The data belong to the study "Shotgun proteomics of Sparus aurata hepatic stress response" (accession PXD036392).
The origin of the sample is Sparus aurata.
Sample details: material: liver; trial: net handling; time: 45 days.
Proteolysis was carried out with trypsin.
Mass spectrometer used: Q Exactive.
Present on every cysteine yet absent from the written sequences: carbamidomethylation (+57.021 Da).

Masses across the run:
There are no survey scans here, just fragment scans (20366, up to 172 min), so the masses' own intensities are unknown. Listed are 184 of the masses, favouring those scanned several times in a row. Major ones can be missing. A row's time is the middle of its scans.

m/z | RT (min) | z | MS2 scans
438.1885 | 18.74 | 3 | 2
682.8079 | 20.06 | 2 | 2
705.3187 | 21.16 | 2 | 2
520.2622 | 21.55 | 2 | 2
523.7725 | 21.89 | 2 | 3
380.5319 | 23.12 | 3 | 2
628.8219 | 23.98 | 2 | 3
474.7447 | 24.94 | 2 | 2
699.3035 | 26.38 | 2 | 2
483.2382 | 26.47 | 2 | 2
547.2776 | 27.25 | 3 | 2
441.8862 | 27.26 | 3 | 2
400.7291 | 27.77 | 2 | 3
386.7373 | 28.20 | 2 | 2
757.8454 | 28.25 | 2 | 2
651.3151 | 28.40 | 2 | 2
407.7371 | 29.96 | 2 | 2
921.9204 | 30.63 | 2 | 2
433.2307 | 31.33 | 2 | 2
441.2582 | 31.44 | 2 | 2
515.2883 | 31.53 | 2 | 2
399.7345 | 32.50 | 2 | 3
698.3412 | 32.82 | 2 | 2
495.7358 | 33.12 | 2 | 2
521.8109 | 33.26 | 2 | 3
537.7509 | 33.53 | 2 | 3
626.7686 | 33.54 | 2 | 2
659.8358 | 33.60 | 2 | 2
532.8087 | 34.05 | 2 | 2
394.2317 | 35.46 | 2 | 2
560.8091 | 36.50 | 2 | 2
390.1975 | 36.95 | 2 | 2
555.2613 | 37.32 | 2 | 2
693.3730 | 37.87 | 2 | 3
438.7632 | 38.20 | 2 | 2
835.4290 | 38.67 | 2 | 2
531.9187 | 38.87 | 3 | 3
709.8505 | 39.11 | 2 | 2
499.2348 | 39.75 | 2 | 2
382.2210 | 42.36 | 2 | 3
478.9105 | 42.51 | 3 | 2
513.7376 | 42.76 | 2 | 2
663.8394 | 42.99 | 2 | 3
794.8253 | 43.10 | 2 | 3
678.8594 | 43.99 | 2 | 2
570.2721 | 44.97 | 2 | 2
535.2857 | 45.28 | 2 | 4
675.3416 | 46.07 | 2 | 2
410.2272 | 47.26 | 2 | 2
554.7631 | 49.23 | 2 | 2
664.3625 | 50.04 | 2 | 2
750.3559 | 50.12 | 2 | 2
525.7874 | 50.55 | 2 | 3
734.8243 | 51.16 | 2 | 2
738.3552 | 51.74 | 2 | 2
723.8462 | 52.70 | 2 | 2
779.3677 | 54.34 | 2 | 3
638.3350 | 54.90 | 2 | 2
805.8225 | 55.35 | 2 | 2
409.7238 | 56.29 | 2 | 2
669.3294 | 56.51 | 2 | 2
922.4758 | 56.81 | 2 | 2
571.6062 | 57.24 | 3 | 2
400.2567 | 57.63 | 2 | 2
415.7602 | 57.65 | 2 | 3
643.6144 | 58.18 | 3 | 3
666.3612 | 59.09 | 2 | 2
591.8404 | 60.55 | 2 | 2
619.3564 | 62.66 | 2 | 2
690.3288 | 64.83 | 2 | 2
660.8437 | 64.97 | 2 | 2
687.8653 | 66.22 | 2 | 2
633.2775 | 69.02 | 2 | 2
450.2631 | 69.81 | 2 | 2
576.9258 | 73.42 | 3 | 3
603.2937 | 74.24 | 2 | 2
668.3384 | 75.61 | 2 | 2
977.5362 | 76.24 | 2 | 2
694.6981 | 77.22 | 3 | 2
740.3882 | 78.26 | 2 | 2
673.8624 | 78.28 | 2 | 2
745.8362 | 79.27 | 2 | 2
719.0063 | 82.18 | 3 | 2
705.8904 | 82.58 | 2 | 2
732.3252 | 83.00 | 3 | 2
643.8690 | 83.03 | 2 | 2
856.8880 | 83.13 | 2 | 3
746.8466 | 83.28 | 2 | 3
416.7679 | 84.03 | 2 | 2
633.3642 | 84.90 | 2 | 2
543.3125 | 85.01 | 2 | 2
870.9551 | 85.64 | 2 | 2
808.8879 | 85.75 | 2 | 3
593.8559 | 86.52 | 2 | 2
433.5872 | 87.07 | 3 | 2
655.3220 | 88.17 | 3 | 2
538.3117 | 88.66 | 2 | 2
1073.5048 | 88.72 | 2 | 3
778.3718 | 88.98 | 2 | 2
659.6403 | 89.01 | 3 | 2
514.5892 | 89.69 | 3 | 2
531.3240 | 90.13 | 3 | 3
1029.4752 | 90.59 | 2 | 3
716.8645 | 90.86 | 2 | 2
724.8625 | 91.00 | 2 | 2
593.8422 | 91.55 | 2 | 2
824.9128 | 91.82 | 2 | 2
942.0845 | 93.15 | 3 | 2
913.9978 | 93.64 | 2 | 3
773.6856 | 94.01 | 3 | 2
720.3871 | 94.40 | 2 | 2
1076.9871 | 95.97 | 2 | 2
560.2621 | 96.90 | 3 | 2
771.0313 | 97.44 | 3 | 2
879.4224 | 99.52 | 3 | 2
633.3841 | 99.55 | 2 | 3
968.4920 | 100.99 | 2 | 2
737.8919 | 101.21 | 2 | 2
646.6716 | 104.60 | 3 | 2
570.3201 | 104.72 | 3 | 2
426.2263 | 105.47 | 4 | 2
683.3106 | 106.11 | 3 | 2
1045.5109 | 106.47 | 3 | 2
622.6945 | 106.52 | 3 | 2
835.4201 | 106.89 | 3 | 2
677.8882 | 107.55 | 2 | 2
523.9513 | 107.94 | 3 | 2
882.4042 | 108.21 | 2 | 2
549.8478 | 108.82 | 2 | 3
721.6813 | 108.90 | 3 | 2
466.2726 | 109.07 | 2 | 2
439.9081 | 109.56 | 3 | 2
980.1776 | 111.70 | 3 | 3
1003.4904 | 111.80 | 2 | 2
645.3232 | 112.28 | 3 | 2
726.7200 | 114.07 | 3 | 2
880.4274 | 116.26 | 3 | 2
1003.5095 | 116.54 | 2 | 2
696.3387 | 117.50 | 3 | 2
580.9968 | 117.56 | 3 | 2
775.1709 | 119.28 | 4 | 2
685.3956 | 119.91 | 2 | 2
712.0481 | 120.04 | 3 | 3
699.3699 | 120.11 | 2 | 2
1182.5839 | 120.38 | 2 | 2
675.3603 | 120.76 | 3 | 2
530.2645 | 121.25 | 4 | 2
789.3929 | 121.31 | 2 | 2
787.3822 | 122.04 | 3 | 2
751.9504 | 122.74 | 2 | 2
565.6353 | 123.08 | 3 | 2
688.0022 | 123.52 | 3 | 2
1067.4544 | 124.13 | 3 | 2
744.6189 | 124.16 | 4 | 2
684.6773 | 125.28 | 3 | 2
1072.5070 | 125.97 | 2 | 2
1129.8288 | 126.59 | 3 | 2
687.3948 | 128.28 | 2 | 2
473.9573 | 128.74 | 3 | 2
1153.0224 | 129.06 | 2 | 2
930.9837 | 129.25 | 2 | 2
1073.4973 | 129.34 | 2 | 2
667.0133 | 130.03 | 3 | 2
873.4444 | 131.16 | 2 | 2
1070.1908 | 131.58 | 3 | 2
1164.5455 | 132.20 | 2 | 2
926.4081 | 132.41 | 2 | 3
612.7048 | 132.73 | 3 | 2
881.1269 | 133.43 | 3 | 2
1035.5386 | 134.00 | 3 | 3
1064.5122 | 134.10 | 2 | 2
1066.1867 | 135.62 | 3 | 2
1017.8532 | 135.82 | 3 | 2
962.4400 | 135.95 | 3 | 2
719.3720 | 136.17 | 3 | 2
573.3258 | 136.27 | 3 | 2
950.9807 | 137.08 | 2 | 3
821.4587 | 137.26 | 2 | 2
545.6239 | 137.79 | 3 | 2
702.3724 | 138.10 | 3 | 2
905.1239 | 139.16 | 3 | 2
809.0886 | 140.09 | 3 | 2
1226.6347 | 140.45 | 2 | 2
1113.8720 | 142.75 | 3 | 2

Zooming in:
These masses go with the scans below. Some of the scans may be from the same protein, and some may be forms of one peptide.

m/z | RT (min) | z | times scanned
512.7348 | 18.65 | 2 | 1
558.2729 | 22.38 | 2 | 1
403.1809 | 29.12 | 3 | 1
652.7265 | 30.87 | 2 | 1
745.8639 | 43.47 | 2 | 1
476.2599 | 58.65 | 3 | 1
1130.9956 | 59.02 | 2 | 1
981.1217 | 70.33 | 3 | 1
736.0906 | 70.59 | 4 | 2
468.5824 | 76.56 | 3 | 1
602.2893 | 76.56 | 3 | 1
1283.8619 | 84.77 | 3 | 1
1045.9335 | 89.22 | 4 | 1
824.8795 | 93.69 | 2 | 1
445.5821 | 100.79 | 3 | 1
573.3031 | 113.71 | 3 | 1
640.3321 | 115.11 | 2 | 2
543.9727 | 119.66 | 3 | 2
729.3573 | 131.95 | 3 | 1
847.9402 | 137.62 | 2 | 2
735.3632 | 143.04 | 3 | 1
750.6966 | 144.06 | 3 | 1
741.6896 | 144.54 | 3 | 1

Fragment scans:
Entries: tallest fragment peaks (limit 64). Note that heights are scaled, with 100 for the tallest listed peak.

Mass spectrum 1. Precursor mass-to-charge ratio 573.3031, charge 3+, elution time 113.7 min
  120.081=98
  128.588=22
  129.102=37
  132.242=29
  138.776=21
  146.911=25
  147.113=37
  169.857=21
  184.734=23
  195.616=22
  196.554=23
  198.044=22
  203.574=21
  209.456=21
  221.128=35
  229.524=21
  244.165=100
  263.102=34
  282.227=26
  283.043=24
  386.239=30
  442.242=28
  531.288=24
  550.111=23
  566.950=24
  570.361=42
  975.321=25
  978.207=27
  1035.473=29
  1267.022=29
Rank 1: AGGQVMTFDQLALAAPK 90%
Labelled peaks: Imm-F = 120.081; y1-H2O+ = 129.102; y1+ = 147.113; y2+ = 244.165; y4+ = 386.239; y6+ = 570.361

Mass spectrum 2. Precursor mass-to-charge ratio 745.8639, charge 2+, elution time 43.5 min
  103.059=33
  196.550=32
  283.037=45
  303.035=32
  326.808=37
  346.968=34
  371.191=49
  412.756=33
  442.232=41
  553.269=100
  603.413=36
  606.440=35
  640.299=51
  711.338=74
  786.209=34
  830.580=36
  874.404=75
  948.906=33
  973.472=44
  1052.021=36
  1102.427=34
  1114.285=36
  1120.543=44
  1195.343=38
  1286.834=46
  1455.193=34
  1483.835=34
Rank 1: IEQFVYASPHDGK 99%
Labelled peaks: b3+ = 371.191; y5+ = 553.269; y6+ = 640.299; y7+ = 711.338; y8+ = 874.404; y9+ = 973.472; y10+ = 1120.543

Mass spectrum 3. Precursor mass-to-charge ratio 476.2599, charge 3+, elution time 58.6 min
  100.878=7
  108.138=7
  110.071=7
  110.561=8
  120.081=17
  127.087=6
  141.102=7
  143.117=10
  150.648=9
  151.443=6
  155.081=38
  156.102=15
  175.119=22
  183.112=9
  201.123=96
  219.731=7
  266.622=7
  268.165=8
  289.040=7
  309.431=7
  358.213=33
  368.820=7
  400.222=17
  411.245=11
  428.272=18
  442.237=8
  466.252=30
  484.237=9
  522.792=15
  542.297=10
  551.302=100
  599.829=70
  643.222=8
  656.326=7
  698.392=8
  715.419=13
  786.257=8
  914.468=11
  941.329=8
Rank 1: DIPGLTDSTVPRR 99%
Labelled peaks: int(PG-CO) = 127.087; int(PG) = 155.081; y1+ = 175.119; a2+ = 201.123; int(IPG) = 268.165; y6++ = 358.213; y11+++ = 400.222; y3-NH3+ = 411.245; y3+ = 428.272; y8++ = 466.252; int(PGLTD) = 484.237; y9++ = 522.792; y10-H2O++ = 542.297; y10++ = 551.302; y11++ = 599.829; y6-NH3+ = 698.392; y6+ = 715.419; y8-NH3+ = 914.468

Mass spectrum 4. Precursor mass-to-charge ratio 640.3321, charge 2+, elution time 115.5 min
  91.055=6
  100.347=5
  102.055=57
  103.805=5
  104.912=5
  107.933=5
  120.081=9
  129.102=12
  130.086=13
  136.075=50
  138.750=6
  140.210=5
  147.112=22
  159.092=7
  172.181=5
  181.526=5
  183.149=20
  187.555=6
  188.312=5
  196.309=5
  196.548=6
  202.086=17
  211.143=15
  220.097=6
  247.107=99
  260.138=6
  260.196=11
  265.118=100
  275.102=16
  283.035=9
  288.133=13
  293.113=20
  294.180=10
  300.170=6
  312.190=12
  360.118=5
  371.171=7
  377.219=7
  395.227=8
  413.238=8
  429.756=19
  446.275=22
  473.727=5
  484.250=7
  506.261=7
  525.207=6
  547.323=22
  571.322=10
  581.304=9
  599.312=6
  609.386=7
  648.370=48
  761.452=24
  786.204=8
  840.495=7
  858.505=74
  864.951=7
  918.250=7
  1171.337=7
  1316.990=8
Rank 1: EYEPLTTWLK 99%
Labelled peaks: a1+ = 102.055; y1-H2O+ = 129.102; y1-NH3+ = 130.086; Imm-Y = 136.075; y1+ = 147.112; Imm-W = 159.092; int(PL-CO) = 183.149; int(PL) = 211.143; int(TW-CO) = 260.138; y2+ = 260.196; a2+ = 265.118; b2-H2O+ = 275.102; int(TW) = 288.133; b2+ = 293.113; int(PLT-H2O) = 294.180; int(WL) = 300.170; int(PLT) = 312.190; int(PLTT) = 413.238; y7++ = 429.756; y3+ = 446.275; y4+ = 547.323; y5+ = 648.370; y6+ = 761.452; y7-H2O+ = 840.495; y7+ = 858.505

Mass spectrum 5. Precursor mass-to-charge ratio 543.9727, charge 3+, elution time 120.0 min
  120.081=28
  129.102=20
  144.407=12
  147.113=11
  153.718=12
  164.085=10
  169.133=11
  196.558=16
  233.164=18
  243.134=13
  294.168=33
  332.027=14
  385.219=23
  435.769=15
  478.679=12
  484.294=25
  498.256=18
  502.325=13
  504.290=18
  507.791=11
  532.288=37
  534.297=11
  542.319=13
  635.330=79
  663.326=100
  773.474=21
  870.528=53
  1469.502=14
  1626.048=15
Rank 1: LRDFMPPGLTEIIK 99%
Labelled peaks: Imm-F = 120.081; y1-H2O+ = 129.102; y1+ = 147.113; int(EI) = 243.134; b3+ = 385.219; y8++ = 435.769; y9++ = 484.294; int(PGLTE) = 498.256; y4+ = 502.325; a4+ = 504.290; b4+ = 532.288; a5+ = 635.330; b5+ = 663.326; y7+ = 773.474; y8+ = 870.528

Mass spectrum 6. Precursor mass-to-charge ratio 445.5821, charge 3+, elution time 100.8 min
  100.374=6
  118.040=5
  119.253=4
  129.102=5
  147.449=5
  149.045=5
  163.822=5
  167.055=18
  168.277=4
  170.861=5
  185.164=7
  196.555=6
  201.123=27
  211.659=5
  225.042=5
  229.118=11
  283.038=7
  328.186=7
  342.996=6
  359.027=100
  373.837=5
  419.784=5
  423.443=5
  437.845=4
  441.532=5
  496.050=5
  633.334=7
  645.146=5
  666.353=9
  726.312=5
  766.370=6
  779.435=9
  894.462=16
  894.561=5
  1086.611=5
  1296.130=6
Rank 1: VLDLDLFRTDK 90%
Labelled peaks: y1-H2O+ = 129.102; a2+ = 185.164; b3+ = 328.186; y5+ = 666.353; y6+ = 779.435; y7+ = 894.462

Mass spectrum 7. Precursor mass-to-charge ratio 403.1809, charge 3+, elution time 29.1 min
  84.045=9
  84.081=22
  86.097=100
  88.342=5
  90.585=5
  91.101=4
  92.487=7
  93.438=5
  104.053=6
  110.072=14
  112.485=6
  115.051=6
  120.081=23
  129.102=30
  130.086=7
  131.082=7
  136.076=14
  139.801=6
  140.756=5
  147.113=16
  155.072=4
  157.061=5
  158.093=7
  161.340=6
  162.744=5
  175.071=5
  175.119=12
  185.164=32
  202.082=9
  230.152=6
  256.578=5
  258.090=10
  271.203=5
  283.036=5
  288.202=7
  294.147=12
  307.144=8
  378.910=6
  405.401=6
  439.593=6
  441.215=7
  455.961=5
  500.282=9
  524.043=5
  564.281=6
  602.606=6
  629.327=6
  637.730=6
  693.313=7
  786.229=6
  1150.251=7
Rank 1: unassigned

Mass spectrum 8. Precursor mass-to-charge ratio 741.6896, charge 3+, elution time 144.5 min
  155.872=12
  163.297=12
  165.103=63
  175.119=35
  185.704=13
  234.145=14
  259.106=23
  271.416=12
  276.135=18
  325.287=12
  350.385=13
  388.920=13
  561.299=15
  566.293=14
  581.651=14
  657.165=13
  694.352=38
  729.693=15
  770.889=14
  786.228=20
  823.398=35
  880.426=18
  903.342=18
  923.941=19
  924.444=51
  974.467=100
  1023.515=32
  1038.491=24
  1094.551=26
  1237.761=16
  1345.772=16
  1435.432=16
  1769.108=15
Rank 1: FQTSNSDTILASLEQYVER plus a sodium ion in place of a proton (+21.982 Da), site not determined 90%
Labelled peaks: y1+ = 175.119; b2-NH3+ = 259.106; b2+ = 276.135; y4+ = 566.293; y5+ = 694.352; y13-H2O++ = 770.889; y6+ = 823.398; y15++ = 880.426; b8+ = 903.342; y16++ = 923.941; y17++ = 974.467; y8+ = 1023.515; y18++ = 1038.491; y9+ = 1094.551

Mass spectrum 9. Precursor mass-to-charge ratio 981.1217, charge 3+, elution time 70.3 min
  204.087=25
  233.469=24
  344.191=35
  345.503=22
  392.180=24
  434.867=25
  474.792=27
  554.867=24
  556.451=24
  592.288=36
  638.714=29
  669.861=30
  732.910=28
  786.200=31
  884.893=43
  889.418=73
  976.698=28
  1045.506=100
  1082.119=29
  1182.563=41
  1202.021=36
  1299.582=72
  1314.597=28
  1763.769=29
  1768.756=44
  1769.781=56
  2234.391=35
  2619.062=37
Rank 1: TGGKPVAASMCIGPEGDMHGVSPAECAVR 60%
Labelled peaks: b4+ = 344.191; y17++ = 884.893; y8+ = 889.418; y10+ = 1045.506; y11+ = 1182.563; y25++ = 1299.582; y17+ = 1768.756

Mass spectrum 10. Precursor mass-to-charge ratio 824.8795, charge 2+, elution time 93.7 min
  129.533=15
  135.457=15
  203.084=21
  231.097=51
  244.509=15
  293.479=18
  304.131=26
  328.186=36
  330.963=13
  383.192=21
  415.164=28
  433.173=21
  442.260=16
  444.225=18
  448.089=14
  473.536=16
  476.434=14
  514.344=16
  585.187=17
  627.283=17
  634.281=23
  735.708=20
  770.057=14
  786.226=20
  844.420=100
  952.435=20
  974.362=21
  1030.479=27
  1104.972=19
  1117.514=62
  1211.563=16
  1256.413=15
Rank 1: MATEVSADPLGDEWK 99%
Labelled peaks: b2+ = 203.084; int(TE) = 231.097; b3+ = 304.131; int(DPLG) = 383.192; b4-H2O+ = 415.164; b4+ = 433.173; y3-H2O+ = 444.225; y5+ = 634.281; y7+ = 844.420; y9+ = 1030.479; y10+ = 1117.514

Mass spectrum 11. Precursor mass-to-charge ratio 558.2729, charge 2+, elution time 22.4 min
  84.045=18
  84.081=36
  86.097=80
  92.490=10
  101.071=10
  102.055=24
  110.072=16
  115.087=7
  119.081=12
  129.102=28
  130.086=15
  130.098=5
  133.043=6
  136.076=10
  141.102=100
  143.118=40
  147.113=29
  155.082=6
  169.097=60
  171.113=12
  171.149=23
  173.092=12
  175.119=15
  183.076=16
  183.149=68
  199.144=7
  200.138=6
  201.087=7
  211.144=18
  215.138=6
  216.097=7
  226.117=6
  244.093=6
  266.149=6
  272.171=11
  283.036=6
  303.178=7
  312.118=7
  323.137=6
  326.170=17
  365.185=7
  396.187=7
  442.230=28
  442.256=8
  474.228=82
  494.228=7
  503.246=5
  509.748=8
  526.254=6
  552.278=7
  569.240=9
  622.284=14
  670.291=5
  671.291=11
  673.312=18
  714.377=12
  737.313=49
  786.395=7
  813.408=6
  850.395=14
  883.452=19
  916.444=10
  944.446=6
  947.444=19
Rank 1: PAPIDQEM(+15.99)AK 99%
Labelled peaks: Imm-E-H2O = 84.045; Imm-K-NH3 = 84.081; Imm-L/I = 86.097; Imm-Q = 101.071; Imm-E = 102.055; y1-H2O+ = 129.102; y1-NH3+ = 130.086; a2+ = 141.102; y1+ = 147.113; b2+ = 169.097; int(PI-CO) = 183.149; y2-H2O+ = 200.138; int(PI) = 211.144; int(DQ-CO) = 216.097; int(DQ) = 244.093; b3+ = 266.149; int(PID) = 326.170; y3+ = 365.185; y8-CH4SO++ = 442.230; y8++ = 474.228; y4+ = 494.228; y9++ = 509.748; y5+ = 622.284; y6-CH4SO+ = 673.312; y6+ = 737.313; y7-CH4SO+ = 786.395; y7+ = 850.395; y8-CH4SO+ = 883.452; y8+ = 947.444

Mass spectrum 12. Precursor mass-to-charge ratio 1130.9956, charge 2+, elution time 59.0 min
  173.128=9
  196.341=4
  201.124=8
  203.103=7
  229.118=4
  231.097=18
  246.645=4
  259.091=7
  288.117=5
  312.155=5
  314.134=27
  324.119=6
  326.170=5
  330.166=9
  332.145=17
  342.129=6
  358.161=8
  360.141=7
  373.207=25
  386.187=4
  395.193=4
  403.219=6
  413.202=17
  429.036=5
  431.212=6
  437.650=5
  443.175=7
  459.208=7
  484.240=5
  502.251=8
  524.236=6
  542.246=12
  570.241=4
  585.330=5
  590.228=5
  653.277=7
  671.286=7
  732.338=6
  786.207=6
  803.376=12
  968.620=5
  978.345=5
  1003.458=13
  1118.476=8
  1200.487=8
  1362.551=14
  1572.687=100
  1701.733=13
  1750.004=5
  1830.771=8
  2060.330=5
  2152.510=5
Rank 1: TETVEEPIDEDAEATEEPEK 99%
Labelled peaks: int(TV-CO) = 173.128; int(TV) = 201.124; a2+ = 203.103; int(VE) = 229.118; b2+ = 231.097; int(EE) = 259.091; int(ETV-H2O) = 312.155; b3-H2O+ = 314.134; int(PID) = 326.170; int(ETV) = 330.166; b3+ = 332.145; int(TEE-H2O) = 342.129; int(VEE) = 358.161; int(TEE) = 360.141; y3+ = 373.207; a4+ = 403.219; b4-H2O+ = 413.202; b4+ = 431.212; int(ETVE) = 459.208; y4-H2O+ = 484.240; y4+ = 502.251; b5-H2O+ = 542.246; int(PIDED) = 570.241; b6-H2O+ = 671.286; y6+ = 732.338; y7+ = 803.376; y9+ = 1003.458; y10+ = 1118.476; y12+ = 1362.551; y14+ = 1572.687; y15+ = 1701.733; y16+ = 1830.771

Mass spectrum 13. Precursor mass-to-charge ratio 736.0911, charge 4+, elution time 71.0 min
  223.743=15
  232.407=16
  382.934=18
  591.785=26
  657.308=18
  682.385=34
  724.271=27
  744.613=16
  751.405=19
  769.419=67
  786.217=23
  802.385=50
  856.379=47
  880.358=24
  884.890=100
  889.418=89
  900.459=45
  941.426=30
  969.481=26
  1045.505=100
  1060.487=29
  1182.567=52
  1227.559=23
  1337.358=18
Rank 1: TGGKPVAASMCIGPEGDMHGVSPAECAVR 90%
Labelled peaks: y11++ = 591.785; y12++ = 657.308; b8+ = 682.385; b9-H2O+ = 751.405; b9+ = 769.419; y7+ = 802.385; y16++ = 856.379; y17++ = 884.890; y8+ = 889.418; b10+ = 900.459; y18++ = 941.426; y10+ = 1045.505; b11+ = 1060.487; y11+ = 1182.567

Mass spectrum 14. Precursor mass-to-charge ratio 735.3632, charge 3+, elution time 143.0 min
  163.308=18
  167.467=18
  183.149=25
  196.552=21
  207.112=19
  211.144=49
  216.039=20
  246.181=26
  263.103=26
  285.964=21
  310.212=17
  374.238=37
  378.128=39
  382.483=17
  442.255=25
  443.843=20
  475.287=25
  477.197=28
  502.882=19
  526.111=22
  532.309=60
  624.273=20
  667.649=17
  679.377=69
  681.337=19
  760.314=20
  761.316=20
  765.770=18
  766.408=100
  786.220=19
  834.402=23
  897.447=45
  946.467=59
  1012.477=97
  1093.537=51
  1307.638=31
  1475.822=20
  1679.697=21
Rank 1: KMPIVFDDFVDMSFGTGAVK 99%
Labelled peaks: int(PI-CO) = 183.149; int(PI) = 211.144; y2+ = 246.181; int(FD) = 263.103; int(PIV) = 310.212; y4+ = 374.238; int(FDD) = 378.128; y5+ = 475.287; int(VFDD) = 477.197; y6+ = 532.309; y7+ = 679.377; y8+ = 766.408; y9+ = 897.447; b8+ = 946.467; y10+ = 1012.477; b9+ = 1093.537; b11+ = 1307.638

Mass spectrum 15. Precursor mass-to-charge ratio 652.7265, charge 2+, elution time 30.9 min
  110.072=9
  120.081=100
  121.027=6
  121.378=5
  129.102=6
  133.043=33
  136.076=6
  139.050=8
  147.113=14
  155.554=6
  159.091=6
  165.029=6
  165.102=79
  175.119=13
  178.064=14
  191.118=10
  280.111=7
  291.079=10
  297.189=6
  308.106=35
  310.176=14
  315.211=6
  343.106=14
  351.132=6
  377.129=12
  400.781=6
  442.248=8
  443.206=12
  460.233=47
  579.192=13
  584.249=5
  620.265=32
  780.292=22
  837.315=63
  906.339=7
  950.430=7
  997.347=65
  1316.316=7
Rank 1: FCCGCCPGMR 99%
Labelled peaks: Imm-F = 120.081; Imm-C(cam) = 133.043; y1+ = 175.119; a2+ = 280.111; b2+ = 308.106; y4-NH3+ = 443.206; y4+ = 460.233; y9++ = 579.192; y5+ = 620.265; y6+ = 780.292; y7+ = 837.315; y8+ = 997.347

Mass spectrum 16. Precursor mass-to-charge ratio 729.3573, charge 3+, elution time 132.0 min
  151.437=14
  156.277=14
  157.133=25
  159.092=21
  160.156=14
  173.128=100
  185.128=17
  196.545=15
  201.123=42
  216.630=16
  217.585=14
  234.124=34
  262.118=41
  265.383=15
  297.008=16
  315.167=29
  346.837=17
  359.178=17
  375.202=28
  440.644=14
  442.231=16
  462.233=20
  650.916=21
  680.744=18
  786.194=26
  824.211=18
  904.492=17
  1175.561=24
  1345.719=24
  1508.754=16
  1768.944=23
Rank 1: TVNFIMGFTDSDAYNHILK 60%
Labelled peaks: a2+ = 173.128; b2+ = 201.123; b3+ = 315.167; int(NFI) = 375.202; b4+ = 462.233; y10+ = 1175.561

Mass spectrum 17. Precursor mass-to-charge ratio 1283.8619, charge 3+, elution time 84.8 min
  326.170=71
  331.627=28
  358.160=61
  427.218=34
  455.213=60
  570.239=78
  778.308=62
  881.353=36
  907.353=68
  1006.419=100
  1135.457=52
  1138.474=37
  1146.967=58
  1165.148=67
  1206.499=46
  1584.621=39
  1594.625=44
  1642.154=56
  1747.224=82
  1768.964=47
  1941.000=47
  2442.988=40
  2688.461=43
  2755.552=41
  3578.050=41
Rank 1: VEEPIDEDAEATEEPEKETDEEEAEVEEEEEDK 90%
Labelled peaks: int(PID) = 326.170; b3+ = 358.160; a4+ = 427.218; b4+ = 455.213; int(PIDED) = 570.239; y6+ = 778.308; y7+ = 907.353; y8+ = 1006.419; y9+ = 1135.457; y19++ = 1146.967; y10+ = 1206.499

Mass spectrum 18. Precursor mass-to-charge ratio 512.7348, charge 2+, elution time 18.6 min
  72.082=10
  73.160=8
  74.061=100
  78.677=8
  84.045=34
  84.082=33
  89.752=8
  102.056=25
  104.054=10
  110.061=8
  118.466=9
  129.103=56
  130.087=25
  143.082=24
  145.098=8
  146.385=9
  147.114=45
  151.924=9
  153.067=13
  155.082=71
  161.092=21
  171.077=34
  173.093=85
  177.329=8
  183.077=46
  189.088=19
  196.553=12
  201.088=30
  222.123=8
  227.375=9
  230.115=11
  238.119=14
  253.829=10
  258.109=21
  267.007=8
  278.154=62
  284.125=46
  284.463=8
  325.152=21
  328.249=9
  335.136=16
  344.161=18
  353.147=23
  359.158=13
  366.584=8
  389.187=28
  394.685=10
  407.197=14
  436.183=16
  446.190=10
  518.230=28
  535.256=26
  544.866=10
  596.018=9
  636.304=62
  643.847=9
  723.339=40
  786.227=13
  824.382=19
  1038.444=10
Rank 1: EATSTQEMK 99%
Labelled peaks: Imm-T = 74.061; Imm-E-H2O = 84.045; Imm-K-NH3 = 84.082; a1+ = 102.056; Imm-M = 104.054; y1-H2O+ = 129.103; y1-NH3+ = 130.087; y1+ = 147.114; int(TS-CO) = 161.092; int(TS-H2O) = 171.077; a2+ = 173.093; b2-H2O+ = 183.077; int(TS) = 189.088; b2+ = 201.088; int(TQ) = 230.115; int(QE) = 258.109; y2+ = 278.154; b3-H2O+ = 284.125; int(TQE) = 359.158; y3-H2O+ = 389.187; y3+ = 407.197; int(STQE) = 446.190; y4-NH3+ = 518.230; y4+ = 535.256; y5+ = 636.304; y6+ = 723.339; y7+ = 824.382

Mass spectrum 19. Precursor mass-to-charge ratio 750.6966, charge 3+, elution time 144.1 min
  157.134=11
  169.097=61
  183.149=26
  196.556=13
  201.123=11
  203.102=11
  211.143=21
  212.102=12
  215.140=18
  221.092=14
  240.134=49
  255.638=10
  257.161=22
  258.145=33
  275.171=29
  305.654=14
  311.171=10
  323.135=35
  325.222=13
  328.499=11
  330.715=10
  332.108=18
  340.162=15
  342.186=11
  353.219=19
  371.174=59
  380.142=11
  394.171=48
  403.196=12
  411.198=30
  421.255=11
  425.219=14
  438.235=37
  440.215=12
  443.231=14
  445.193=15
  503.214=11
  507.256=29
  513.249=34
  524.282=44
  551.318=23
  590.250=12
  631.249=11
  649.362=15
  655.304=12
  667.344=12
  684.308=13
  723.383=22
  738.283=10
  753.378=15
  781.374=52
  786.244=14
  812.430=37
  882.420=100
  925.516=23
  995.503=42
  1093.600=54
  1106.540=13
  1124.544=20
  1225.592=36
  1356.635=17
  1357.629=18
Rank 1: GNPAAICPLMTELTDDLYQK 99%
Labelled peaks: int(PA) = 169.097; int(PL-CO) = 183.149; int(PL) = 211.143; int(NP) = 212.102; int(LT) = 215.140; int(PAA) = 240.134; y2-H2O+ = 257.161; y2-NH3+ = 258.145; y2+ = 275.171; b4-NH3+ = 323.135; int(TDD) = 332.108; b4+ = 340.162; int(PLM) = 342.186; int(PAAI) = 353.219; int(ICP) = 371.174; b5-NH3+ = 394.171; b5+ = 411.198; y3+ = 438.235; int(PLMT) = 443.231; int(LTDD) = 445.193; b6-NH3+ = 507.256; int(PAAIC) = 513.249; b6+ = 524.282; y4+ = 551.318; b7+ = 684.308; y7+ = 882.420; y8+ = 995.503; y9-H2O+ = 1106.540; y9+ = 1124.544; y10+ = 1225.592; y11+ = 1356.635; y11+ 13C = 1357.629

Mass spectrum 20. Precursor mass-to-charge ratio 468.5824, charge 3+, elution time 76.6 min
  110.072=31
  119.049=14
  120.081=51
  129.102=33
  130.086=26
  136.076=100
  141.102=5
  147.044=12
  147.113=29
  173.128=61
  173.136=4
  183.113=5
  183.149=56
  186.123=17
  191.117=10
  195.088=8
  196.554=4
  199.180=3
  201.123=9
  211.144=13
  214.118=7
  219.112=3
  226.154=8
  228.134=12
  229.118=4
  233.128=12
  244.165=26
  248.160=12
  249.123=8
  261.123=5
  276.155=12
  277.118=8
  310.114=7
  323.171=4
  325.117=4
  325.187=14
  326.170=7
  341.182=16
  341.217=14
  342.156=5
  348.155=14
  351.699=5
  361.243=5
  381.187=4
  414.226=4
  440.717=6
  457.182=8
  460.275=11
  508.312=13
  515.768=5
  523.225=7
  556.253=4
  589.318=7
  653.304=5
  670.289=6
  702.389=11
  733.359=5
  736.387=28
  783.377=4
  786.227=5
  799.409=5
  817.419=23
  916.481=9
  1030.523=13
Rank 1: YPINVDGHFLTK 99%
Labelled peaks: Imm-H = 110.072; Imm-F = 120.081; y1-H2O+ = 129.102; y1-NH3+ = 130.086; Imm-Y = 136.076; y1+ = 147.113; int(PI-CO) = 183.149; int(NV-CO) = 186.123; int(GH) = 195.088; int(PI) = 211.144; int(NV) = 214.118; int(IN) = 228.134; a2+ = 233.128; y2+ = 248.160; b2+ = 261.123; int(DGH) = 310.114; int(PIN) = 325.187; int(GHF) = 342.156; y6++ = 351.699; y3+ = 361.243; y11+++ = 414.226; int(DGHF) = 457.182; y4+ = 508.312; y9++ = 515.768; y6+ = 702.389; y7-H2O+ = 799.409; y7+ = 817.419; y8+ = 916.481; y9+ = 1030.523

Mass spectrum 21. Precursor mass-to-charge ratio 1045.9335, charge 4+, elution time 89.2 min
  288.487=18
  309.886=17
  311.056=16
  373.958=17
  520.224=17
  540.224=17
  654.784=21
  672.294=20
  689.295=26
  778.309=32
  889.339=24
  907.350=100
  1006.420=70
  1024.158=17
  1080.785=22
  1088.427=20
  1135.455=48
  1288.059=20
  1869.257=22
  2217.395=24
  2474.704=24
Relative to scan 17, this peptide measures about 331.14 Da heavier. The peaks in common include scan 17's y6+, y7+, y8+ and y9+. Shifted by that mass: that scan's b3+ to 689.295 (b6+ here).
Rank 1: TETVEEPIDEDAEATEEPEKETDEEEAEVEEEEEDK 60%
Labelled peaks: y4+ = 520.224; b6+ = 689.295; y6+ = 778.309; y7-H2O+ = 889.339; y7+ = 907.350; y8+ = 1006.420; y9+ = 1135.455

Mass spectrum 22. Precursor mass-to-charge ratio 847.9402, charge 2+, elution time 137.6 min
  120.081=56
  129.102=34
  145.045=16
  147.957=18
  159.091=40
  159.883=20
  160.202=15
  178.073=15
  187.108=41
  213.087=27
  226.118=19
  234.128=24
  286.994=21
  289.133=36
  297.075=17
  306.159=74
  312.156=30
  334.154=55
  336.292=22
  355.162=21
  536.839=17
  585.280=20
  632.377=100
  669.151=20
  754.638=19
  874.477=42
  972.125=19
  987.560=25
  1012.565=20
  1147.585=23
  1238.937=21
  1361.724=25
Rank 1: WFLTCINQPQFLK 90%
Labelled peaks: Imm-F = 120.081; y1-H2O+ = 129.102; Imm-W = 159.091; int(QP) = 226.118; a2+ = 306.159; b2+ = 334.154; y5+ = 632.377; y7+ = 874.477; y8+ = 987.560; y9+ = 1147.585; y11+ = 1361.724

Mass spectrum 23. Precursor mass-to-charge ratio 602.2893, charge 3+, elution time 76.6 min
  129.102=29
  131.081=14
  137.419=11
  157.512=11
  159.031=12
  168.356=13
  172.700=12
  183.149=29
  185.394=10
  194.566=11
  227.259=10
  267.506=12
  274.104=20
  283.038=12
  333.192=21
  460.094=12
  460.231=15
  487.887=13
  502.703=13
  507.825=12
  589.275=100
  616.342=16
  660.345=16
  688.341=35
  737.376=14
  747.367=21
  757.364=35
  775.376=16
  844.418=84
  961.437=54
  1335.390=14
Against scan 10, this peptide measures about 156.10 Da heavier. Shared peaks include scan 10's y7+. Moved by the same mass: that scan's b3+ to 460.231 (b4+ here), b4+ to 589.275 (b5+ here).
Rank 1: RMATEVSADPLGDEWK 90%
Labelled peaks: y1-H2O+ = 129.102; int(SAD) = 274.104; y2+ = 333.192; b4+ = 460.231; b5+ = 589.275; a6+ = 660.345; b6+ = 688.341; y6+ = 747.367; b7-H2O+ = 757.364; b7+ = 775.376; y7+ = 844.418; b9+ = 961.437

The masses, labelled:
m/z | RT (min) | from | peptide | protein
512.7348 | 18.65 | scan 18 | EATSTQEMK | BHMT
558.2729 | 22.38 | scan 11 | PAPIDQEM(+15.99)AK | SARS1
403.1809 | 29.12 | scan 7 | no label | -
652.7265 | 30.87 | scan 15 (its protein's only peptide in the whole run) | FCCGCCPGMR | hamp (rests on one peptide)
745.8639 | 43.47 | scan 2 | IEQFVYASPHDGK | SARS1
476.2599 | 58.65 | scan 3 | DIPGLTDSTVPRR | RPS6
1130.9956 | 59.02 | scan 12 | TETVEEPIDEDAEATEEPEK | HSP90B1
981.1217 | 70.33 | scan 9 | TGGKPVAASMCIGPEGDMHGVSPAECAVR (uncertain) | BHMT, if the peptide is right
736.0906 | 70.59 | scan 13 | TGGKPVAASMCIGPEGDMHGVSPAECAVR | BHMT
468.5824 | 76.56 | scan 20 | YPINVDGHFLTK | Carboxylesterase type B domain-containing protein (A0A671U713)
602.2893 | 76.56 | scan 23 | RMATEVSADPLGDEWK | RPS6
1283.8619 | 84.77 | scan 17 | VEEPIDEDAEATEEPEKETDEEEAEVEEEEEDK | HSP90B1
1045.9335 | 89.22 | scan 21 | TETVEEPIDEDAEATEEPEKETDEEEAEVEEEEEDK (uncertain) | HSP90B1, if the peptide is right
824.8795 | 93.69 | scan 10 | MATEVSADPLGDEWK | RPS6
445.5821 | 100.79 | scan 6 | VLDLDLFRTDK | SARS1
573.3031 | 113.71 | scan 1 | AGGQVMTFDQLALAAPK | RPL18
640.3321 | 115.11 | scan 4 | EYEPLTTWLK | HSP90B1
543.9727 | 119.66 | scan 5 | LRDFMPPGLTEIIK | SARS1
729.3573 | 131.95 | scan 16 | TVNFIMGFTDSDAYNHILK (uncertain) | Uncharacterized LOC115577661 (A0A671USF7), if the peptide is right
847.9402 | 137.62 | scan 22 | WFLTCINQPQFLK | VARS1
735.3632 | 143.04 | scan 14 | KMPIVFDDFVDMSFGTGAVK | VARS1
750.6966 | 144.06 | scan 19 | GNPAAICPLMTELTDDLYQK | PBLD
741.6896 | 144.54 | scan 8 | FQTSNSDTILASLEQYVER + a sodium ion in place of a proton (+21.982 Da) (site open) | HSP90B1

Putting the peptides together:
- Scans 2, 5, 6 and 11: 4 peptides of Serine--tRNA ligase, cytoplasmic (SARS1, A0A671UBC4). These scans cover residues 44-54, 366-378, 498-511 and 515-524 of its 553 residues.
- Scans 3, 10 and 23: 3 peptides of 40S ribosomal protein S6 (RPS6, A0A671WV63). These scans cover residues 31-46 and 120-132 of its 249 residues.
- Scans 4, 8, 12 and 17: 4 peptides of Endoplasmin (HSP90B1, A0A671XH81). These scans cover residues 286-321, 517-535 and 619-628 of its 840 residues. Scan 21 may belong here too.
- Scans 13 and 18: 2 peptides of Betaine homocysteine methyltransferase (BHMT, Q1KMD2). These scans cover residues 169-197 and 380-388 of its 401 residues. Scan 9 may belong here too.
- Scans 14 and 22: 2 peptides of Valine--tRNA ligase (VARS1, A0A671YKS2). These scans cover residues 182-194 and 579-598 of its 1277 residues.